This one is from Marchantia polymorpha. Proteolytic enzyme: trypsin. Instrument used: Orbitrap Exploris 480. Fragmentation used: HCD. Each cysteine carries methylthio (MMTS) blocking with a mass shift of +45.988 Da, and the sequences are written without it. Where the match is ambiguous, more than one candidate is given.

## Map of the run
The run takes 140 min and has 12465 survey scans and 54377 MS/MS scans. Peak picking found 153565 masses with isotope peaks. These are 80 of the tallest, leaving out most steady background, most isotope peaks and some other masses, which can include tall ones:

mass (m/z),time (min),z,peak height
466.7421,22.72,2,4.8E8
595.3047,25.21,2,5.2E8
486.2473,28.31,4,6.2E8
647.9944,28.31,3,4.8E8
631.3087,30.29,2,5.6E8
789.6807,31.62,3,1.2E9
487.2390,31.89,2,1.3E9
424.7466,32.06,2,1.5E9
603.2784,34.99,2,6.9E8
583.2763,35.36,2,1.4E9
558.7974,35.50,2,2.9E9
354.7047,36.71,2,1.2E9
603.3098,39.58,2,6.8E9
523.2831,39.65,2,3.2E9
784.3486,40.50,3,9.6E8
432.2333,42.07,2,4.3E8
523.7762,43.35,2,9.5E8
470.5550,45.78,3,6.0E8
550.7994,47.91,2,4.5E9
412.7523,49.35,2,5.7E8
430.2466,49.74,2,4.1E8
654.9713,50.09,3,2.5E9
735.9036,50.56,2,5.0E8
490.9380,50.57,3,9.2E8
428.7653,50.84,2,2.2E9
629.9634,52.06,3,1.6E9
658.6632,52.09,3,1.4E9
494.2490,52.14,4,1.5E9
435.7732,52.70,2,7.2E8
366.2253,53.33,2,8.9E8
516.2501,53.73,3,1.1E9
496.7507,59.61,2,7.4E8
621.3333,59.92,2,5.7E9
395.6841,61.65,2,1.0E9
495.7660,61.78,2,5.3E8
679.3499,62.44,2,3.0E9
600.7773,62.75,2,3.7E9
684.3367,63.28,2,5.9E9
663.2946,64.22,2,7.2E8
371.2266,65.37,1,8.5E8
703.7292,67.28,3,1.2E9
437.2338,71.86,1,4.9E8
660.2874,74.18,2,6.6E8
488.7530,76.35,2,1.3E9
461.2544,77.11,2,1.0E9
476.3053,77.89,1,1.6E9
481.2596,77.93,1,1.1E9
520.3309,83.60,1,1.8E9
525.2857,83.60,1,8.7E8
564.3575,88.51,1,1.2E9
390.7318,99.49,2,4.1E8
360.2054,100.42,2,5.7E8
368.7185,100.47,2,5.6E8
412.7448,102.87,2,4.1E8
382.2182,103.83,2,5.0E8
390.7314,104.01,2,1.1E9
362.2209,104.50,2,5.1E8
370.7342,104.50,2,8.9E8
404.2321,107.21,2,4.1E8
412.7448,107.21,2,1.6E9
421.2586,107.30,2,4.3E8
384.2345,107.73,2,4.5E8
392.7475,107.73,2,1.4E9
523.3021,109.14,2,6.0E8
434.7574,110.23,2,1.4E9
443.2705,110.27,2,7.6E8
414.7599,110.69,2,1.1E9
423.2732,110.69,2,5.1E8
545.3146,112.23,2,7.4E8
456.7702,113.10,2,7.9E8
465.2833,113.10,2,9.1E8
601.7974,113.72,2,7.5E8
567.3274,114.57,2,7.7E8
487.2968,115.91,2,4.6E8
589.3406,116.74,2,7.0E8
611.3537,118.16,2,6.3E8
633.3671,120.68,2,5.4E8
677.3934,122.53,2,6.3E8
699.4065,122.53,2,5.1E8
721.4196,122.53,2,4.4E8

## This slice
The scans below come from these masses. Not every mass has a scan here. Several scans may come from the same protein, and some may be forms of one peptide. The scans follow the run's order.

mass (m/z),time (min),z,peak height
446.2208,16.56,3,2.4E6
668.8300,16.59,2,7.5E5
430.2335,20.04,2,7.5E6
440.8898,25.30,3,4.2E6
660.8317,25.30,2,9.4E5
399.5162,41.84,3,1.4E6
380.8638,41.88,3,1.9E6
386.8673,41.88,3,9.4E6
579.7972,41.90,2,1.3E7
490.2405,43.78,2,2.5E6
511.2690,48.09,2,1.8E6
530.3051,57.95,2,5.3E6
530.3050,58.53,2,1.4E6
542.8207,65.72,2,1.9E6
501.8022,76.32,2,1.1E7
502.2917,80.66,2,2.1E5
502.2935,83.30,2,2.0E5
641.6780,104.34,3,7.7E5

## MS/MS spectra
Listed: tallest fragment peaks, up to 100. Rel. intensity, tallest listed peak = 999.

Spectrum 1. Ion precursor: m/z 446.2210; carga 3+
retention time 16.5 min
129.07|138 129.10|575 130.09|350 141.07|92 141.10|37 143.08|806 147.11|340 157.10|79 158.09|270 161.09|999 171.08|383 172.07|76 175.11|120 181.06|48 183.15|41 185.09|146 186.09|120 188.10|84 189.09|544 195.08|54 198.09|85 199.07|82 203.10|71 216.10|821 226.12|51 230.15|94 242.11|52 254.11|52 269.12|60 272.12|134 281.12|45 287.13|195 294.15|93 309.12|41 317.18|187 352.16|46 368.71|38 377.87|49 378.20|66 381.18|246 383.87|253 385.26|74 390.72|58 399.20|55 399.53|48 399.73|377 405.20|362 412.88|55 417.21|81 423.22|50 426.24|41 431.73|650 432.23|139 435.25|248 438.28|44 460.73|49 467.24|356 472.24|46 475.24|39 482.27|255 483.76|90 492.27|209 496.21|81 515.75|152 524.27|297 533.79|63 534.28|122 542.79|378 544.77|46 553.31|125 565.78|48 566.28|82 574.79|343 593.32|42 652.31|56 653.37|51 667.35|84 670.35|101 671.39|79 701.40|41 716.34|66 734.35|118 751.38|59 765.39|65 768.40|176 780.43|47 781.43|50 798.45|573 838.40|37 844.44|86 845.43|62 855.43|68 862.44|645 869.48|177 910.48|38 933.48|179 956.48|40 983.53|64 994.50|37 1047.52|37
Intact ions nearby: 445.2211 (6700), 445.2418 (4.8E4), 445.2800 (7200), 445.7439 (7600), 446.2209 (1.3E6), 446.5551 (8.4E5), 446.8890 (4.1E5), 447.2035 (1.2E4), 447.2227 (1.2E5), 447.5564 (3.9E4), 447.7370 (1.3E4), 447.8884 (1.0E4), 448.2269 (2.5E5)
Explained peaks: 161.09 a2, 431.73 y7++, 862.44 y7, 129.10 y1-H2O, 798.45 y7-CH4SO, 189.09 b2, 171.08 b2-H2O, 542.79 y10-CH4SO++, 399.73 y7-CH4SO++, 467.24 y8++, 130.09 y1-NH3, 574.79 y10++, 147.11 y1, 524.27 y9++, 482.27 int. PIRN(deam), 435.25 y8-CH4SO++, 381.18 y3, 492.27 y9-CH4SO++, 287.13 int. TNA, 317.18 y3-CH4SO, 933.48 y8, 869.48 y8-CH4SO, 515.75 y9-NH3++, 272.12 b3-H2O, 230.15 y2-CH4SO, 294.15 y2, 844.44 y7-H2O, 566.28 y10-NH3++, 417.21 y11+++, 496.21 y4, 716.34 int. PIRN(deam)SM(ox), 765.39 y6, 983.53 y9-CH4SO, 269.12 int. TNA-H2O, 652.31 y5, 565.78 y10-H2O++, 438.28 int. APIR, 701.40 y6-CH4SO, 956.48 b9, 1047.52 y9
Suggested sequence: STTNAPIRN(deam)SM(ox)K (almost certain)
Source protein: Eukaryotic translation initiation factor 5B (AXG93_4242s1090, A0A176VVP8)

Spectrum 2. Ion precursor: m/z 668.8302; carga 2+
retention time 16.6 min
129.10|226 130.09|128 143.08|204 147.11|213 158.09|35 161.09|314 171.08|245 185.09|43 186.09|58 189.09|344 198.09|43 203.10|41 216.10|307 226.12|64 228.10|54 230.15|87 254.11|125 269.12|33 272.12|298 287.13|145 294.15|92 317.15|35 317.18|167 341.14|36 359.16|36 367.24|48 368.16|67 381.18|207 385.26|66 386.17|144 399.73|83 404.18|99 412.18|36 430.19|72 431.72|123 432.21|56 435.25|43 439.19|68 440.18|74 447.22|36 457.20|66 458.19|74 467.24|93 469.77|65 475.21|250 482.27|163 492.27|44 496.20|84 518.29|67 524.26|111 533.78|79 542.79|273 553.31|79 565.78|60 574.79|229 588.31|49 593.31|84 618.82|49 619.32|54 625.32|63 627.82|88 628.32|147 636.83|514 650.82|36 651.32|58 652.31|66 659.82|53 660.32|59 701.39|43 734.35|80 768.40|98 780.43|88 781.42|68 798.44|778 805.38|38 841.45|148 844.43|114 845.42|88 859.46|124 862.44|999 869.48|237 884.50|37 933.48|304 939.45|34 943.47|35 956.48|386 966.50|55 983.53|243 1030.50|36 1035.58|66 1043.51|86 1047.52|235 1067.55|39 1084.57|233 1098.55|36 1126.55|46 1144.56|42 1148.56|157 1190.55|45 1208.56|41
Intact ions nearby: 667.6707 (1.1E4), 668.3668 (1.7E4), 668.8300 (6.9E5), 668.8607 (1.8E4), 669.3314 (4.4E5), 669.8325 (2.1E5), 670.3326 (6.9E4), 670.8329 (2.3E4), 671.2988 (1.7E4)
Same neutral mass as scan 1, in a different charge state and at about the same time. Shared peaks include scan 1's y5, y7, y7++, y8, y8++, y9, y9++ and y10++.
Explained peaks: 862.44 y7, 798.44 y7-CH4SO, 636.83 prec-CH4SO++, 956.48 b9, 189.09 b2, 161.09 a2, 216.10 int. TN, 933.48 y8, 272.12 b3-H2O, 542.79 y10-CH4SO++, 475.21 b5, 171.08 b2-H2O, 983.53 y9-CH4SO, 869.48 y8-CH4SO, 1047.52 y9, 1084.57 y10-CH4SO, 574.79 y10++, 129.10 y1-H2O, 147.11 y1, 381.18 y3, 317.18 y3-CH4SO, 482.27 int. PIRN(deam), 1148.56 y10, 841.45 b8, 287.13 int. TNA, 386.17 b4-H2O, 130.09 y1-NH3, 431.72 y7++, 844.43 y7-H2O, 524.26 y9++, 404.18 b4, 467.24 y8++, 294.15 y2, 845.42 y7-NH3, 230.15 y2-CH4SO, 1043.51 b10, 496.20 y4, 593.31 y11-CH4SO++, 399.73 y7-CH4SO++, 458.19 b5-NH3, 457.20 b5-H2O, 652.31 y5, 625.32 y11++, 565.78 y10-H2O++, 660.32 prec-NH3++, 186.09 int. NA, 432.21 y4-CH4SO, 659.82 prec-H2O++, 588.31 y5-CH4SO, 367.24 int. PIR, 1126.55 b11-CH4SO, 1190.55 b11, 492.27 y9-CH4SO++, 198.09 int. TN-H2O, 435.25 y8-CH4SO++, 185.09 int. TT-H2O, 701.39 y6-CH4SO, 203.10 int. TT, 1030.50 y9-NH3, 447.22 a5, 317.15 int. TTN, 158.09 int. NA-CO, 939.45 b9-NH3, 269.12 int. TNA-H2O
Suggested sequence: STTNAPIRN(deam)SM(ox)K (almost certain)
Source protein: Eukaryotic translation initiation factor 5B (AXG93_4242s1090, A0A176VVP8)

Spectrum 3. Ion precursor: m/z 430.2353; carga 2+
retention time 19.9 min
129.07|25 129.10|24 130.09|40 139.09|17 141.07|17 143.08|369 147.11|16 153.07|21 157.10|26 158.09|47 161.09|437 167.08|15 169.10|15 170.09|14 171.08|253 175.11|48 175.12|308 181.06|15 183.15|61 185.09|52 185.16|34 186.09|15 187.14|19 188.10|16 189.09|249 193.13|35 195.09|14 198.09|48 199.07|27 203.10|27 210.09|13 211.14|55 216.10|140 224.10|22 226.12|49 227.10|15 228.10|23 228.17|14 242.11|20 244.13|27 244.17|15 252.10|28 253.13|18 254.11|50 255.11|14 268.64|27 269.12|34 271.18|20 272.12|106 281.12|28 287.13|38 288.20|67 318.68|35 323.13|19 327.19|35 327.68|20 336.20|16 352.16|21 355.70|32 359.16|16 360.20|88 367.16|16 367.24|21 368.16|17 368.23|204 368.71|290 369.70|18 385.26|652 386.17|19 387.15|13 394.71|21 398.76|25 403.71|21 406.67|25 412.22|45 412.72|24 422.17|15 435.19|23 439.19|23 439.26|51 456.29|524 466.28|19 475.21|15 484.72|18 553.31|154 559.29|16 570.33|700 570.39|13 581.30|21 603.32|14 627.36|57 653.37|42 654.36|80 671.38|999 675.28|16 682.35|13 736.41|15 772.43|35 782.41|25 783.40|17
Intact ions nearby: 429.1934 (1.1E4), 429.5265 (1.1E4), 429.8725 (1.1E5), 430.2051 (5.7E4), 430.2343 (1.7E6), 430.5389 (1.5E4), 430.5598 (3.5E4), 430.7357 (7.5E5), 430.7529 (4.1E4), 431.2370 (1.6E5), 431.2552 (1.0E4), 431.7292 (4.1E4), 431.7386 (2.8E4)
Relative to scan 1, this peptide measures about 477.19 Da lighter. The peaks in common include that scan's b2. Shifted by that mass: scan 1's y5 to 175.12 (y1 here), y6 to 288.20 (y2 here), y7 to 385.26 (y3 here), y8 to 456.29 (y4 here), y9 to 570.33 (y5 here).
Explained peaks: 671.38 y6, 570.33 y5, 385.26 y3, 456.29 y4, 161.09 a2, 175.12 y1, 171.08 b2-H2O, 189.09 b2, 368.23 y3-NH3, 553.31 y5-NH3, 216.10 int. TN, 272.12 b3-H2O, 654.36 y6-NH3, 288.20 y2, 183.15 int. PI-CO, 211.14 int. PI, 185.09 int. TT-H2O, 439.26 y4-NH3, 175.11 int. TT-CO, 198.09 int. TN-H2O, 158.09 y1-NH3, 653.37 y6-H2O, 287.13 int. TNA, 327.19 y6-H2O++, 772.43 y7, 269.12 int. TNA-H2O, 203.10 int. TT, 367.24 y3-H2O, 271.18 y2-NH3, 327.68 y6-NH3++, 386.17 b4-H2O, 336.20 y6++, 188.10 int. TN-CO, 475.21 b5, 186.09 int. NA, 169.10 int. AP, 387.15 b4-NH3
Suggested sequence: STTNAPIR (almost certain)
Source protein: Eukaryotic translation initiation factor 5B (AXG93_4242s1090, A0A176VVP8)

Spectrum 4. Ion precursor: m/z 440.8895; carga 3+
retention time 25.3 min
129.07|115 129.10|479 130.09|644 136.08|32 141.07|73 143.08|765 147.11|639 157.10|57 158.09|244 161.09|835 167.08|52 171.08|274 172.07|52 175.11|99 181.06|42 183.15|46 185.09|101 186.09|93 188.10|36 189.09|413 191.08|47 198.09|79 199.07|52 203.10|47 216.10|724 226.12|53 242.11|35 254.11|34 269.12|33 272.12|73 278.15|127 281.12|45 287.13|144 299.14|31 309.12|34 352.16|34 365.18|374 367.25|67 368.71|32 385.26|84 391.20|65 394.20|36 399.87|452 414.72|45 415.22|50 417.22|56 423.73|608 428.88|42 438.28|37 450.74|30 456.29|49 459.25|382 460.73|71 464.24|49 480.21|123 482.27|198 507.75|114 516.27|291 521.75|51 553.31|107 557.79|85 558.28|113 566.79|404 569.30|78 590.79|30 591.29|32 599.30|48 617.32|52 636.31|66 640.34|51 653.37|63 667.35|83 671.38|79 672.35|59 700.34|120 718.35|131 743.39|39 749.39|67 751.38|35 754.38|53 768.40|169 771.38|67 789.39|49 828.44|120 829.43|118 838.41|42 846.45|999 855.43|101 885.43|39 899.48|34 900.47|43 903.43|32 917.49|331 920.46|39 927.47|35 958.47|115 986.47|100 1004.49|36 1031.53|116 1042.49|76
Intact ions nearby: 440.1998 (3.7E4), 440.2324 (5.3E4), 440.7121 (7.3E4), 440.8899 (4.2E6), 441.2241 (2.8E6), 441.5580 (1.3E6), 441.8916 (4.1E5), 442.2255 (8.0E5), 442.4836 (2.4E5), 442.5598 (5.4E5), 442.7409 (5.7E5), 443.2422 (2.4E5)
Against scan 1, this peptide measures about 15.99 Da lighter. The peaks in common include scan 1's b2 and y1. Shifted by that mass: scan 1's y2 to 278.15, y3 to 365.18, y4 to 480.21, y6 to 749.39, y7 to 846.45.
Explained peaks: 846.45 y7, 161.09 a2, 216.10 int. TN, 130.09 y1-NH3, 147.11 y1, 423.73 y7++, 129.10 y1-H2O, 189.09 b2, 566.79 y10++, 459.25 y8++, 365.18 y3, 917.49 y8, 516.27 y9++, 171.08 b2-H2O, 158.09 int. NA-CO, 482.27 int. PIRN(deam), 287.13 int. TNA, 278.15 y2, 480.21 y4, 828.44 y7-H2O, 700.34 int. PIRN(deam)SM, 829.43 y7-NH3, 1031.53 y9, 507.75 y9-NH3++, 558.28 y10-NH3++, 185.09 int. TT-H2O, 175.11 int. TT-CO, 186.09 int. NA, 557.79 y10-H2O++, 198.09 int. TN-H2O, 569.30 int. PIRN(deam)S, 272.12 b3-H2O, 367.25 int. PIR, 749.39 y6, 617.32 y11++, 415.22 y7-NH3++, 203.10 int. TT, 414.72 y7-H2O++, 438.28 int. APIR, 188.10 int. TN-CO, 899.48 y8-H2O, 269.12 int. TNA-H2O, 450.74 y8-NH3++
Suggested sequence: STTNAPIRN(deam)SMK (almost certain)
Source protein: Eukaryotic translation initiation factor 5B (AXG93_4242s1090, A0A176VVP8)

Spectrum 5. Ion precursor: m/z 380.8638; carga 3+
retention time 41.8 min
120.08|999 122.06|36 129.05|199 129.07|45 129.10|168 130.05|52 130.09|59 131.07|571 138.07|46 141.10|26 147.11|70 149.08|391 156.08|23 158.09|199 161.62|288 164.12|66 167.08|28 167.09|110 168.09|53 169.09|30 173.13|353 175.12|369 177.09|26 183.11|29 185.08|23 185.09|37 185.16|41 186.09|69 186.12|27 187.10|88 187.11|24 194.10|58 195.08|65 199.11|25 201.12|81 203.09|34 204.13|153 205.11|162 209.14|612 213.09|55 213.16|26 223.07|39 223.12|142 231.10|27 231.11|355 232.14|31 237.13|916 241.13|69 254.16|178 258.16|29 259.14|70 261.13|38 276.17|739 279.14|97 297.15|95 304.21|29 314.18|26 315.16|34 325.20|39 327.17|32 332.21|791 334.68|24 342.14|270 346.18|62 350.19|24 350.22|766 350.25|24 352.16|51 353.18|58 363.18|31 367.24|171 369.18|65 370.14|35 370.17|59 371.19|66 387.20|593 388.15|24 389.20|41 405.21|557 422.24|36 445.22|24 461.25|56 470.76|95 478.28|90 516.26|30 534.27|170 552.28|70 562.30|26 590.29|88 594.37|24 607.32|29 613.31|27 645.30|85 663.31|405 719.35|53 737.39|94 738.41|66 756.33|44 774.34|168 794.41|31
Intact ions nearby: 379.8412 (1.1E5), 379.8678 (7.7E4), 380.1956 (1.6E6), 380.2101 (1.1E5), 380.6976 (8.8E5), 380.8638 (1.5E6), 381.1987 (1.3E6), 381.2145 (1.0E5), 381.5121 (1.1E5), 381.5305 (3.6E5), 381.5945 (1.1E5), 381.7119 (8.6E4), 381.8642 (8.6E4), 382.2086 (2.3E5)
Explained peaks: 120.08 imm. F, 237.13 b2, 332.21 b3-H2O, 350.22 b3, 276.17 y2, 209.14 a2, 387.20 y3, 663.31 y5, 175.12 y1, 158.09 y1-NH3, 534.27 y4, 774.34 y6-NH3, 478.28 b4, 590.29 b5-NH3, 645.30 y5-H2O, 259.14 y2-NH3, 371.19 int. IQE, 195.08 int. E(-h2o)T-H2O, 369.18 y3-H2O, 370.17 y3-NH3, 353.18 int. IQE-H2O, 194.10 y3++, 461.25 b4-NH3, 213.09 int. E(-h2o)T, 185.16 int. VI-CO, 185.09 int. E(-h2o)T-CO, 370.14 int. EFE(-h2o)-H2O, 516.26 y4-H2O, 258.16 y2-H2O, 607.32 b5, 213.16 int. VI, 388.15 int. EFE(-h2o)
Suggested sequence: HVIQEFE(-h2o)TR (highly likely)
Source protein: Eukaryotic translation initiation factor 5B (AXG93_4242s1090, A0A176VVP8)

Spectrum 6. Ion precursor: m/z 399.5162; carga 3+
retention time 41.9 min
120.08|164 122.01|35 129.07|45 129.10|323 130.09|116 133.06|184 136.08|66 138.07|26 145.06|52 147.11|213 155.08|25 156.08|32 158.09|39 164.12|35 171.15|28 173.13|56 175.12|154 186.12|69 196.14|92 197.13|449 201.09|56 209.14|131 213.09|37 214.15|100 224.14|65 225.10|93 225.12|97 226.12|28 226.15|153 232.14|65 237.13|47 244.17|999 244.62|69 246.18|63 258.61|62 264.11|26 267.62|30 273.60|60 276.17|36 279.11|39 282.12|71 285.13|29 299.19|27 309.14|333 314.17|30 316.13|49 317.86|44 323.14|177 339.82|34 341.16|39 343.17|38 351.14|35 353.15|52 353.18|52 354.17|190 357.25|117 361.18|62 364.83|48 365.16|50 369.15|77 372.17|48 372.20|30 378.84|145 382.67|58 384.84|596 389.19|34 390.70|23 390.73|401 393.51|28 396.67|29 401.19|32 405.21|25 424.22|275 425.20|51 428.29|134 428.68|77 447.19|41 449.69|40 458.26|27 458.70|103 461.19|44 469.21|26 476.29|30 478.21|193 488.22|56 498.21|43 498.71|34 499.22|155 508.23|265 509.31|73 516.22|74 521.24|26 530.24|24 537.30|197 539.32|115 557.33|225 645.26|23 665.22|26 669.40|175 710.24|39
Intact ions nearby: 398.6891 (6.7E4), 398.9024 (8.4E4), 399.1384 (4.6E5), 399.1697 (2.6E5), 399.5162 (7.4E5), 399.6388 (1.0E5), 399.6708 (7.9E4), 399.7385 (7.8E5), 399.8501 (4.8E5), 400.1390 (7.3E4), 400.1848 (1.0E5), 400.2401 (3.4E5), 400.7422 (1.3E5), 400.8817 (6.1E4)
Explained peaks: none made
Suggested sequence: none found

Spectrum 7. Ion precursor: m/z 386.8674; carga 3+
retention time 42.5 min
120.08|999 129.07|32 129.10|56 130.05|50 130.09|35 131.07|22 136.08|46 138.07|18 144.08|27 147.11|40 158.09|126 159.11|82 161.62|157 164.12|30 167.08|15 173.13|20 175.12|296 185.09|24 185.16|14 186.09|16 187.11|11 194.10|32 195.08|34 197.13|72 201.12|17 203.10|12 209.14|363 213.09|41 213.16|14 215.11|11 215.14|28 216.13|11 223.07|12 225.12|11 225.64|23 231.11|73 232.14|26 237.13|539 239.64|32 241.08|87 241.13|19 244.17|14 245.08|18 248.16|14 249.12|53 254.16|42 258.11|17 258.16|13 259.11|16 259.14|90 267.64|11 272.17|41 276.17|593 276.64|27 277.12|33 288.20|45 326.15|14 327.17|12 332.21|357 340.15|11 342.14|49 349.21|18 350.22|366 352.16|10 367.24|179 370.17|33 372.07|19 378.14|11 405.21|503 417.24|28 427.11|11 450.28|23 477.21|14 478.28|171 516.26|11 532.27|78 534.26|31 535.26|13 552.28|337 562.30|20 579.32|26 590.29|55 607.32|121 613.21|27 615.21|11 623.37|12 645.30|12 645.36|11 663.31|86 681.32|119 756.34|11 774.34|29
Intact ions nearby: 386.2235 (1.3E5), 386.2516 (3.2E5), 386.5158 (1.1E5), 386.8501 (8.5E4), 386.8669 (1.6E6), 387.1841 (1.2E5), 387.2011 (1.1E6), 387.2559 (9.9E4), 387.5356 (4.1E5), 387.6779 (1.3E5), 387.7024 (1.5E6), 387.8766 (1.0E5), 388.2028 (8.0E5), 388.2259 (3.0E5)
Against scan 5, this peptide measures about 18.01 Da heavier. Shared peaks include that scan's b2, b3, b4, b5, y1 and y2. Moved by the same mass: that scan's y3 to 405.21, y4 to 552.28, y5 to 681.32.
Explained peaks: 120.08 imm. F, 276.17 y2, 237.13 b2, 405.21 y3, 350.22 b3, 209.14 a2, 332.21 b3-H2O, 552.28 y4, 175.12 y1, 478.28 b4, 158.09 y1-NH3, 607.32 b5, 681.32 y5, 259.14 y2-NH3, 663.31 y5-H2O, 590.29 b5-NH3, 249.12 int. EF-CO, 277.12 int. EF, 194.10 y3-H2O++, 239.64 b4++, 534.26 y4-H2O, 276.64 y4++, 579.32 a5, 450.28 a4, 258.11 int. QE, 259.11 int. EF-H2O, 185.16 int. VI-CO, 213.16 int. VI, 535.26 y4-NH3, 258.16 y2-H2O, 267.64 y4-H2O++
Suggested sequence: HVIQEFETR (almost certain)
Source protein: Eukaryotic translation initiation factor 5B (AXG93_4242s1090, A0A176VVP8)

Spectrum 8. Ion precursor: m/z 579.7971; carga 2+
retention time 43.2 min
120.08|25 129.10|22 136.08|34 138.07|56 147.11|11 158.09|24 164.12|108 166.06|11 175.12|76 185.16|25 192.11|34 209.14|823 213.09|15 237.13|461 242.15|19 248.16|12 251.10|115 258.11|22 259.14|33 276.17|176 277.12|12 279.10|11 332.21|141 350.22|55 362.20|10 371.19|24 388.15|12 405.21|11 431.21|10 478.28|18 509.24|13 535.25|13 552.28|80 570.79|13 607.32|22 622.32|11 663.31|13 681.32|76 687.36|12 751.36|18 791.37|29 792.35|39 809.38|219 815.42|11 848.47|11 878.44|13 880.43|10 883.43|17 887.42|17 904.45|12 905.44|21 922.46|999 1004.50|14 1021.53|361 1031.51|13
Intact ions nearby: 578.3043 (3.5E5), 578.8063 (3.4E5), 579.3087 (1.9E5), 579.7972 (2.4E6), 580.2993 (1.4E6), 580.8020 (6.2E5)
Same neutral mass as scan 7, in a different charge state. Shared peaks include scan 7's b3, b4, b5, y1, y2, y3, y4 and y5.
Explained peaks: 922.46 y7, 209.14 a2, 237.13 b2, 1021.53 y8, 809.38 y6, 276.17 y2, 332.21 b3-H2O, 552.28 y4, 175.12 y1, 681.32 y5, 350.22 b3, 792.35 y6-NH3, 259.14 y2-NH3, 791.37 y6-H2O, 120.08 imm. F, 371.19 int. IQE, 158.09 y1-NH3, 258.11 int. QE, 607.32 b5, 905.44 y7-NH3, 242.15 int. IQ, 478.28 b4, 883.43 b7, 1004.50 y8-NH3, 663.31 y5-H2O, 570.79 prec-H2O++, 535.25 y4-NH3, 904.45 y7-H2O, 277.12 int. EF, 405.21 y3
Suggested sequence: HVIQEFETR (almost certain)
Source protein: Eukaryotic translation initiation factor 5B (AXG93_4242s1090, A0A176VVP8)

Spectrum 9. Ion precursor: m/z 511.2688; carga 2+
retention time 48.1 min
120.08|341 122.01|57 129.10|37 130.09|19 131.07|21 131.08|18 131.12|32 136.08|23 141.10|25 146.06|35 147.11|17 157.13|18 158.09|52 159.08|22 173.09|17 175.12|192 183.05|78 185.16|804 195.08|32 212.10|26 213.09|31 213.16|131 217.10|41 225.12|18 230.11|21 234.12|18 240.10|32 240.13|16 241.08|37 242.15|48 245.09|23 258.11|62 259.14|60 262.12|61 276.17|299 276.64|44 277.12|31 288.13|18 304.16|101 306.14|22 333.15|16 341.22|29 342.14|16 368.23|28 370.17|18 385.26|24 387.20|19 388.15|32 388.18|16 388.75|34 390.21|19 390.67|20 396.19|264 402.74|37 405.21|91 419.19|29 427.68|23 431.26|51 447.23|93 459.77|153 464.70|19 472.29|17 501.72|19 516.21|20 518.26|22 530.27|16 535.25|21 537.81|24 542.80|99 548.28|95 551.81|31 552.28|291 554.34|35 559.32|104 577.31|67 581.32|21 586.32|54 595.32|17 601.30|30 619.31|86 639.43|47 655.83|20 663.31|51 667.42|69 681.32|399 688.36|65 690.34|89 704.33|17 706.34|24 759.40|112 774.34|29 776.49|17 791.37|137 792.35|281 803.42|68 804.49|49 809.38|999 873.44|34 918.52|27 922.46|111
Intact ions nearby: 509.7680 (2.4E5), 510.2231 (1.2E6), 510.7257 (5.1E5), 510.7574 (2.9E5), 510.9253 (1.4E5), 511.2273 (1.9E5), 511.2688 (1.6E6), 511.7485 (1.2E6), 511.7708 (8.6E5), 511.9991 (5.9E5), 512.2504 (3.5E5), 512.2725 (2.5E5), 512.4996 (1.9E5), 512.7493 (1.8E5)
Against scan 8, this peptide measures about 137.06 Da lighter. Recurring here: that scan's y1, y2, y3, y4, y5, y6 and y7. Shifted by that mass: that scan's b3 to 213.16 (b2 here), b4 to 341.22 (b3 here).
Explained peaks: 809.38 y6, 185.16 a2, 681.32 y5, 120.08 imm. F, 276.17 y2, 552.28 y4, 792.35 y6-NH3, 396.19 y6-H2O++, 175.12 y1, 791.37 y6-H2O, 213.16 b2, 922.46 y7, 405.21 y3, 258.11 int. QE, 259.14 y2-NH3, 158.09 y1-NH3, 663.31 y5-H2O, 242.15 int. IQ, 276.64 y4++, 240.10 int. QE-H2O, 277.12 int. EF, 341.22 b3, 230.11 int. QE-CO, 535.25 y4-NH3, 387.20 y3-H2O, 388.18 y3-NH3
Suggested sequence: VIQEFETR (almost certain)
Source protein: Eukaryotic translation initiation factor 5B (AXG93_4242s1090, A0A176VVP8)

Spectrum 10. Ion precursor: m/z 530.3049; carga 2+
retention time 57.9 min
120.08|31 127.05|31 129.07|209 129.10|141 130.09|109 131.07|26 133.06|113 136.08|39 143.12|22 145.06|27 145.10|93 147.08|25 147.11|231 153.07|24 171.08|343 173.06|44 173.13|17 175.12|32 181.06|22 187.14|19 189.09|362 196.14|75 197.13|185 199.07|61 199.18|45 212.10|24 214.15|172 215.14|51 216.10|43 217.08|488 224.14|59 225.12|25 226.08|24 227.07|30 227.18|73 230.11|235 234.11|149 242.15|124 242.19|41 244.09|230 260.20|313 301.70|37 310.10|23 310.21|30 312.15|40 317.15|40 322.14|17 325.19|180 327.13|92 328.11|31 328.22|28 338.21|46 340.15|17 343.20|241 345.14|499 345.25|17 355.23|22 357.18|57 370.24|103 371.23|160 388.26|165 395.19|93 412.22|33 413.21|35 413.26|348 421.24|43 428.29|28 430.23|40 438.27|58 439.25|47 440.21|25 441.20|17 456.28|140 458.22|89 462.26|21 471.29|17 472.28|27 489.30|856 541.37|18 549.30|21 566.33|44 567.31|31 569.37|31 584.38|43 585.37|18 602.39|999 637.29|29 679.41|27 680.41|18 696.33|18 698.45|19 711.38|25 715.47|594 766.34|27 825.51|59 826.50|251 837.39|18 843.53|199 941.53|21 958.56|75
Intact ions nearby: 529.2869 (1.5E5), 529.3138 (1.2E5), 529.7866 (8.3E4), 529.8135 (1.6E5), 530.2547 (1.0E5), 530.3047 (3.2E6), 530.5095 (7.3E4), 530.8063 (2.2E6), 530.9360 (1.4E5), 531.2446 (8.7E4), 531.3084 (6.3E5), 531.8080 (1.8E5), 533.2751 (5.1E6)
Explained peaks: 602.39 y5, 489.30 y4, 715.47 y6, 345.14 b3, 217.08 b2, 189.09 a2, 413.26 y7-H2O++, 260.20 y2, 826.50 y7-NH3, 343.20 int. ITQ, 230.11 int. TQ, 147.11 y1, 244.09 int. N(deam)Q, 843.53 y7, 197.13 int. IT-H2O, 325.19 int. ITQ-H2O, 214.15 int. QI-CO, 388.26 y3, 371.23 y3-NH3, 129.10 y1-H2O, 456.28 int. QIIT, 242.15 int. QI, 130.09 y1-NH3, 370.24 y3-H2O, 327.13 b3-H2O, 458.22 b4, 958.56 y8, 227.18 int. II, 199.07 b2-H2O, 825.51 y7-H2O, 357.18 int. N(deam)QI, 215.14 int. IT, 199.18 int. II-CO, 216.10 int. N(deam)Q-CO, 242.19 y2-H2O, 317.15 a3, 430.23 a4, 301.70 y5++, 328.11 b3-NH3, 310.21 int. IIT-H2O, 328.22 int. IIT, 472.28 y4-NH3, 440.21 b4-H2O, 212.10 int. TQ-H2O, 355.23 int. QII, 941.53 y8-NH3, 187.14 int. IT-CO, 698.45 y6-NH3, 471.29 y4-H2O, 441.20 b4-NH3
Suggested sequence: TN(deam)QIITQLK (almost certain)
Source protein: Eukaryotic translation initiation factor 5B (AXG93_4242s1090, A0A176VVP8)

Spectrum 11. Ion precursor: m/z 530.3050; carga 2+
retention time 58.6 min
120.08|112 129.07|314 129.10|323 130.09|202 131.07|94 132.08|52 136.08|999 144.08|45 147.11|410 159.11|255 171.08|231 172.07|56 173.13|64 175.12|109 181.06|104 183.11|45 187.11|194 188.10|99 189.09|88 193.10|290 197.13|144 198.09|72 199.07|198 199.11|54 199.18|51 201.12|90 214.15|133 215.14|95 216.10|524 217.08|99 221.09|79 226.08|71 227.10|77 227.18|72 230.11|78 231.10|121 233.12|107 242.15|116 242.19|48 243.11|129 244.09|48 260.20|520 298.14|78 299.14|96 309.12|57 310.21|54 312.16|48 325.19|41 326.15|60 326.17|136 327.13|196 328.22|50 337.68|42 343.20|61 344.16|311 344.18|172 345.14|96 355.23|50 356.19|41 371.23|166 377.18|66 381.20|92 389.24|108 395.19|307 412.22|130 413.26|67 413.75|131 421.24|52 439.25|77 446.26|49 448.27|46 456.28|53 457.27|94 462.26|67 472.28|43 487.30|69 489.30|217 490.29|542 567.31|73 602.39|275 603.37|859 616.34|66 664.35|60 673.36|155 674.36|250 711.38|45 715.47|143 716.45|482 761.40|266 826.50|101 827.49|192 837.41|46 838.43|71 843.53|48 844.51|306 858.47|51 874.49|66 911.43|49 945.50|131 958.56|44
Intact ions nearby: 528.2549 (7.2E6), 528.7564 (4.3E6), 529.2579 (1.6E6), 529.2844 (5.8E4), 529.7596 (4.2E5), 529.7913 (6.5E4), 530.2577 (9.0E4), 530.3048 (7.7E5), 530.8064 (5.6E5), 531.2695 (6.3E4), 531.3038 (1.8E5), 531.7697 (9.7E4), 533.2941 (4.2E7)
Same precursor as scan 10. A modification may sit on another residue here, which would move the fragments between the two sites. Recurring here: that scan's y1, y2 and y8.
Explained peaks: 603.37 y5, 490.29 y4, 216.10 b2, 260.20 y2, 716.45 y6, 147.11 y1, 129.10 y1-H2O, 344.16 b3, 844.51 y7, 130.09 y1-NH3, 199.07 b2-NH3, 327.13 b3-NH3, 827.49 y7-NH3, 344.18 int. ITQ(deam), 371.23 y3-H2O, 326.17 int. ITQ(deam)-H2O, 413.75 y7-H2O++, 389.24 y3, 826.50 y7-H2O, 188.10 a2, 198.09 b2-H2O, 326.15 b3-H2O, 310.21 int. IIT-H2O, 456.28 int. QIIT, 355.23 int. QII, 328.22 int. IIT, 242.19 y2-H2O, 958.56 y8, 472.28 y4-H2O, 356.19 int. NQI
Suggested sequence: TNQIITQ(deam)LK (almost certain)
Source protein: Eukaryotic translation initiation factor 5B (AXG93_4242s1090, A0A176VVP8)

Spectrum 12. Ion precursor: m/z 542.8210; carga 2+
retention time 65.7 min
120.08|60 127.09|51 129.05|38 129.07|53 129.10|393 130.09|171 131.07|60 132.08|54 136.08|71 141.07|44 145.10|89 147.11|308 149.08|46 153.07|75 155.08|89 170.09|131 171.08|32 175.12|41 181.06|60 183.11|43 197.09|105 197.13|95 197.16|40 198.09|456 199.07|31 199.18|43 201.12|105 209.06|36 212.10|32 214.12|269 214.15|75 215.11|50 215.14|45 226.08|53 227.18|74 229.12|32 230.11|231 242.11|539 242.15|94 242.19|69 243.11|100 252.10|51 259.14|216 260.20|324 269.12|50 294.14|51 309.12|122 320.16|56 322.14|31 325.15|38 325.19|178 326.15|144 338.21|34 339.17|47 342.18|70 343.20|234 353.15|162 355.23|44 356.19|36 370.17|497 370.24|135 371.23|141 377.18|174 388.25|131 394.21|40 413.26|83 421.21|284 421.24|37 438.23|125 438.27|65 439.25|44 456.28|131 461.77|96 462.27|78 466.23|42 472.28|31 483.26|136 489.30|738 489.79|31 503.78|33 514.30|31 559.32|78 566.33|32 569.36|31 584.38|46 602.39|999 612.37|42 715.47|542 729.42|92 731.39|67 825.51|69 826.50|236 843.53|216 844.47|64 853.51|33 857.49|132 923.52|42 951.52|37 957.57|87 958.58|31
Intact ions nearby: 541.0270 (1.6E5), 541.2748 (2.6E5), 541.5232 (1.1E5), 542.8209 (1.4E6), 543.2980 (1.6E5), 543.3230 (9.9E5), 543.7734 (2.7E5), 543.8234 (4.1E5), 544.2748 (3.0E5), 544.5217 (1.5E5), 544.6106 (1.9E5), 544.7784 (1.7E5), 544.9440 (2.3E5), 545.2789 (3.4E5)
Against scan 10, this peptide measures about 25.03 Da heavier. Shared peaks include scan 10's y1, y2, y3, y4, y5, y6 and y7. Moved by the same mass: scan 10's b2 to 242.11, b3 to 370.17, b4 to 483.26.
Explained peaks: 602.39 y5, 489.30 y4, 715.47 y6, 242.11 b2, 370.17 b3, 129.10 y1-H2O, 260.20 y2, 147.11 y1, 214.12 a2, 826.50 y7-NH3, 343.20 int. ITQ, 230.11 int. TQ, 843.53 y7, 325.19 int. ITQ-H2O, 130.09 y1-NH3, 353.15 b3-NH3, 371.23 y3-NH3, 483.26 b4, 370.24 y3-H2O, 388.25 y3, 456.28 int. QIIT, 243.11 int. NQ, 197.13 int. IT-H2O, 242.15 int. QI, 957.57 y8, 413.26 y7-H2O++, 214.15 int. QI-CO, 227.18 int. II, 342.18 a3, 242.19 y2-H2O, 825.51 y7-H2O, 215.11 int. NQ-CO, 584.38 y5-H2O, 215.14 int. IT, 355.23 int. QII, 199.18 int. II-CO, 466.23 b4-NH3, 356.19 int. NQI, 212.10 int. TQ-H2O, 472.28 y4-NH3
Suggested sequence: (+26)-TNQIITQLK (highly likely)
Source protein: Eukaryotic translation initiation factor 5B (AXG93_4242s1090, A0A176VVP8)

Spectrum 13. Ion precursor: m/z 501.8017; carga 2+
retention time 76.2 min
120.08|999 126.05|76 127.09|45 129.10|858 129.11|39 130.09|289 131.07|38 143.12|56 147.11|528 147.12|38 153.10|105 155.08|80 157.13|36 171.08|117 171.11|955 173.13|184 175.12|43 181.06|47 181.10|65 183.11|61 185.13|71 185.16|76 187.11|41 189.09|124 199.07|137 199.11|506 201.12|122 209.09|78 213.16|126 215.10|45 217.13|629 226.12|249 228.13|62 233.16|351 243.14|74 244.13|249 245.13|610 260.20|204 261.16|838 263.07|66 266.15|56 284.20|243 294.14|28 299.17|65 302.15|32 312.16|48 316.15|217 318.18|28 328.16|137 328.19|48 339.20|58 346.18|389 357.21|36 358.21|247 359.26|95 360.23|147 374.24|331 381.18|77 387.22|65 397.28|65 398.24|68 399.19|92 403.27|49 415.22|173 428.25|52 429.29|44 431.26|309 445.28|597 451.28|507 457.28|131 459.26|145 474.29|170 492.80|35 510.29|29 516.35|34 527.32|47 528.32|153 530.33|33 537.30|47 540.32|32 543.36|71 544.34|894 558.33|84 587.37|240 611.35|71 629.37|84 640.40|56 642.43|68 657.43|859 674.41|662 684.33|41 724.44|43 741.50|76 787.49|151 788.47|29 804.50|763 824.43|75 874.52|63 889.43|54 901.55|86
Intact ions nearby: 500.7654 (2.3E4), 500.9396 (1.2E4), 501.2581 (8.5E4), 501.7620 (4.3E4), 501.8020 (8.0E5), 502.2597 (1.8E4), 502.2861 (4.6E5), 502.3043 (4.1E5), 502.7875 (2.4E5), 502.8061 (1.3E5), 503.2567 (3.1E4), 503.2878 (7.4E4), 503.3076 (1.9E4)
Explained peaks: 120.08 imm. F, 171.11 a2, 544.34 y5, 657.43 y6, 129.10 y1-H2O, 261.16 y2, 804.50 y7, 217.13 int. PF-CO, 245.13 int. PF, 445.28 y4, 147.11 y1, 451.28 y8++, 199.11 b2, 346.18 b3, 374.24 y3, 431.26 a4, 130.09 y1-NH3, 244.13 y2-NH3, 358.21 int. PFI, 284.20 int. IVA, 528.32 int. PFIVA, 360.23 int. FIV, 459.26 b4, 328.16 b3-H2O, 457.28 int. PFIV, 213.16 int. IV, 901.55 y8, 629.37 b6, 558.33 b5, 185.16 int. IV-CO, 243.14 y2-H2O, 611.35 b6-H2O, 185.13 int. AL, 398.24 int. VALN, 181.10 b2-H2O, 397.28 int. IVAL, 299.17 int. ALN, 228.13 int. LN, 640.40 y6-NH3, 428.25 y4-NH3, 527.32 y5-NH3, 724.44 b7-H2O, 357.21 y3-NH3, 157.13 int. AL-CO, 492.80 prec-H2O++, 530.33 a5, 540.32 b5-H2O, 318.18 a3
Suggested sequence: TPFIVALNK (almost certain)
Source protein: Eukaryotic translation initiation factor 5B (AXG93_4242s1090, A0A176VVP8)
Probable second peptide in the scan: ESLSLDVIK (2+, m/z 502.29): 260.20 y2, 359.26 y3, 474.29 y4, 587.37 y5, 674.41 y6, 787.49 y7, 874.52 y8

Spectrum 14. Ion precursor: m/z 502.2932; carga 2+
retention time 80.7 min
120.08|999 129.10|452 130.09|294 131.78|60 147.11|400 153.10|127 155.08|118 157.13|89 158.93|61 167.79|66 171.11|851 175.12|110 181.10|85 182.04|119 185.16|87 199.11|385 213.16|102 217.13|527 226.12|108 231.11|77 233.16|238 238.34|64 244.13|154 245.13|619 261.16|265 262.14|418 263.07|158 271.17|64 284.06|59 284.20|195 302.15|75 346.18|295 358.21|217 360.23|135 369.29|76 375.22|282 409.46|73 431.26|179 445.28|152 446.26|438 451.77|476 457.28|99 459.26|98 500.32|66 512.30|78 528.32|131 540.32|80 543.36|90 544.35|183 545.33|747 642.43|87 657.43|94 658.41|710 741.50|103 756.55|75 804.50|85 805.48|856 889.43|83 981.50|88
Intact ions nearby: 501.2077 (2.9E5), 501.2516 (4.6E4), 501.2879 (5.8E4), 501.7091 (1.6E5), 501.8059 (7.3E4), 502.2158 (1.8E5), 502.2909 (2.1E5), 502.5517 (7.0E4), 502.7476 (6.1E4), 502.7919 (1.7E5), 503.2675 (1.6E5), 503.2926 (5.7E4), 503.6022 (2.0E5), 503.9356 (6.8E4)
Relative to scan 13, the neutral mass is about 0.98 Da heavier. Shared peaks include scan 13's b2, b3, b4 and y1. Shifted by that mass: scan 13's y2 to 262.14, y3 to 375.22, y4 to 446.26, y5 to 545.33, y6 to 658.41.
Explained peaks: 120.08 imm. F, 805.48 y7, 171.11 a2, 545.33 y5, 658.41 y6, 245.13 int. PF, 217.13 int. PF-CO, 451.77 y8++, 129.10 y1-H2O, 446.26 y4, 262.14 y2, 147.11 y1, 199.11 b2, 346.18 b3, 130.09 y1-NH3, 375.22 y3, 261.16 int. FI, 233.16 int. FI-CO, 358.21 int. PFI, 284.20 int. IVA, 431.26 a4, 244.13 y2-H2O, 360.23 int. FIV, 528.32 int. PFIVA, 213.16 int. IV, 457.28 int. PFIV, 459.26 b4, 185.16 int. IV-CO, 181.10 b2-H2O, 540.32 b5-H2O
Suggested sequence: TPFIVALN(deam)K (almost certain)
Source protein: Eukaryotic translation initiation factor 5B (AXG93_4242s1090, A0A176VVP8)

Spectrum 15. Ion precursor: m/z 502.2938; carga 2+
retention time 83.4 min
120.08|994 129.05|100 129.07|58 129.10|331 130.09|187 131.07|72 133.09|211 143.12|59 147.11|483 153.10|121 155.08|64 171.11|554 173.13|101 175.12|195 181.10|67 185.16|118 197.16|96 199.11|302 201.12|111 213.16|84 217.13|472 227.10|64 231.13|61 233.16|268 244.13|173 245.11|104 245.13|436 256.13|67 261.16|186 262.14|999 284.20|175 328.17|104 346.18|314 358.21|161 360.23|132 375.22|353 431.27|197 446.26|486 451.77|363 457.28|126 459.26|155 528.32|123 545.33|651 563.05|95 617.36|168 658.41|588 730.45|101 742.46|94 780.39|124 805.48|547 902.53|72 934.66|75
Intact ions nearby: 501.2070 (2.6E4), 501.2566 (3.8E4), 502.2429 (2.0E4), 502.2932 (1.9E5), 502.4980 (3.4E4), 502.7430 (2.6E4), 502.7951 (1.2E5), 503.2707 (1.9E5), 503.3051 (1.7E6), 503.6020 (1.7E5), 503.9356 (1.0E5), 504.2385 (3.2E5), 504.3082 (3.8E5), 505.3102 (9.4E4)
The same precursor as scan 14, but 3 min later. Shared peaks include scan 14's y1, y2, y3, y4, y5, y6, y7 and y8++.
Explained peaks: 262.14 y2, 120.08 imm. F, 545.33 y5, 658.41 y6, 171.11 a2, 805.48 y7, 446.26 y4, 147.11 y1, 217.13 int. PF-CO, 245.13 int. PF, 451.77 y8++, 375.22 y3, 129.10 y1-H2O, 346.18 b3, 199.11 b2, 233.16 int. FI-CO, 431.27 a4, 130.09 y1-NH3, 261.16 int. FI, 284.20 int. IVA, 244.13 y2-H2O, 358.21 int. PFI, 459.26 b4, 360.23 int. FIV, 457.28 int. PFIV, 528.32 int. PFIVA, 185.16 int. IV-CO, 245.11 y2-NH3, 328.17 b3-H2O, 213.16 int. IV, 902.53 y8, 181.10 b2-H2O
Suggested sequence: TPFIVALN(deam)K (almost certain)
Source protein: Eukaryotic translation initiation factor 5B (AXG93_4242s1090, A0A176VVP8)

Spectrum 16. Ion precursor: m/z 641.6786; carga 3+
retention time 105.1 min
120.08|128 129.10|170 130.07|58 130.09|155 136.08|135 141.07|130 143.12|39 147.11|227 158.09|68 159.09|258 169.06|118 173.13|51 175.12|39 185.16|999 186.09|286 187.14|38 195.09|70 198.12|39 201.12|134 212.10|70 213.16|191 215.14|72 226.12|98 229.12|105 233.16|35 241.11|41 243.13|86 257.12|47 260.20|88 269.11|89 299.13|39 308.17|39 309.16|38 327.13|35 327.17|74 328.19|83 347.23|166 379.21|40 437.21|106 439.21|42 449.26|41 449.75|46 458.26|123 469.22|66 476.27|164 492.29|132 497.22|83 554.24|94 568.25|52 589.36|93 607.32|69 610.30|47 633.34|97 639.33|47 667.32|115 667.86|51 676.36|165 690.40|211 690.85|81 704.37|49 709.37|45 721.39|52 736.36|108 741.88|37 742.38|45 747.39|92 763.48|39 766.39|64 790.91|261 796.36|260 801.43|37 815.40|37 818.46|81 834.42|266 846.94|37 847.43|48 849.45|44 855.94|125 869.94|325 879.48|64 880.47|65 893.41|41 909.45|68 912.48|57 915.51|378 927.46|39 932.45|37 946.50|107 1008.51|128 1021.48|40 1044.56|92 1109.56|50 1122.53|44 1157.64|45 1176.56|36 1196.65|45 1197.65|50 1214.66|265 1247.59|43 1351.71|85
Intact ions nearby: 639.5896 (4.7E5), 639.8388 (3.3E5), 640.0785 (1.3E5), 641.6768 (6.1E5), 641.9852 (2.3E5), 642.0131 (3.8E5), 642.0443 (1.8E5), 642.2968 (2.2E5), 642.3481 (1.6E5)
Explained peaks: 185.16 a2, 915.51 y8, 1214.66 y11, 147.11 y1, 690.40 y6, 213.16 b2, 129.10 y1-H2O, 347.23 y3, 676.36 y12++, 476.27 y4, 130.09 y1-NH3, 201.12 int. SL, 1008.51 b9, 855.94 y15++, 458.26 y8++, 437.21 int. HGLE, 229.12 int. ID, 226.12 int. PQ, 589.36 y5, 1044.56 y9, 269.11 int. MH, 260.20 y2, 243.13 int. LE, 1351.71 y12, 328.19 b3, 497.22 int. DIMH, 818.46 y7, 327.17 int. PQT, 215.14 int. TI, 195.09 int. HG, 766.39 b7, 912.48 y16++, 173.13 int. SL-CO, 1197.65 y11-H2O M+1, 847.43 y15-H2O++ M+1, 449.75 y8-NH3++, 1157.64 y10, 1196.65 y11-H2O, 742.38 y13++ M+1, 709.37 b6, 439.21 int. IMHG, 241.11 int. MH-CO, 449.26 y8-H2O++, 198.12 int. PQ-CO, 308.17 int. HGL, 309.16 int. PQT-H2O, 187.14 int. TI-CO, 741.88 y13++, 801.43 y7-NH3, 846.94 y15-H2O++
Suggested sequence: VIDIMHGLEPQTIESLK (almost certain)
Source protein: Eukaryotic translation initiation factor 5B (AXG93_4242s1090, A0A176VVP8)

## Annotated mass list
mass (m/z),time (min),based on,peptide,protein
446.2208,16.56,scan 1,STTNAPIRN(deam)SM(ox)K,Eukaryotic translation initiation factor 5B (A0A176VVP8)
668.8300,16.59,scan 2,STTNAPIRN(deam)SM(ox)K,Eukaryotic translation initiation factor 5B (A0A176VVP8)
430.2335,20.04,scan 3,STTNAPIR,Eukaryotic translation initiation factor 5B (A0A176VVP8)
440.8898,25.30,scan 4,STTNAPIRN(deam)SMK,Eukaryotic translation initiation factor 5B (A0A176VVP8)
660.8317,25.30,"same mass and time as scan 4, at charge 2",STTNAPIRN(deam)SMK,Eukaryotic translation initiation factor 5B (A0A176VVP8)
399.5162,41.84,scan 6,unassigned,-
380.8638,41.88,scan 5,HVIQEFE(-h2o)TR,Eukaryotic translation initiation factor 5B (A0A176VVP8)
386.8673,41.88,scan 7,HVIQEFETR,Eukaryotic translation initiation factor 5B (A0A176VVP8)
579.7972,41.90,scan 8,HVIQEFETR,Eukaryotic translation initiation factor 5B (A0A176VVP8)
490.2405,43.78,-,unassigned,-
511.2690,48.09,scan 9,VIQEFETR,Eukaryotic translation initiation factor 5B (A0A176VVP8)
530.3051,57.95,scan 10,TN(deam)QIITQLK,Eukaryotic translation initiation factor 5B (A0A176VVP8)
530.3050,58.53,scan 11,TNQIITQ(deam)LK,Eukaryotic translation initiation factor 5B (A0A176VVP8)
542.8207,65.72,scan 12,(+26)-TNQIITQLK,Eukaryotic translation initiation factor 5B (A0A176VVP8)
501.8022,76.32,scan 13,TPFIVALNK,Eukaryotic translation initiation factor 5B (A0A176VVP8)
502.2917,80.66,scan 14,TPFIVALN(deam)K,Eukaryotic translation initiation factor 5B (A0A176VVP8)
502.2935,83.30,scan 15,TPFIVALN(deam)K,Eukaryotic translation initiation factor 5B (A0A176VVP8)
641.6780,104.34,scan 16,VIDIMHGLEPQTIESLK,Eukaryotic translation initiation factor 5B (A0A176VVP8)

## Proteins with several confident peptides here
- Scans 1, 2, 3, 4, 5, 7, 8, 9, 10, 11, 12, 13, 14, 15 and 16: 7 peptides of Eukaryotic translation initiation factor 5B (AXG93_4242s1090, A0A176VVP8). These scans cover residues 1038-1054, 1061-1069, 1078-1089 and 1094-1111 of its 1601 residues.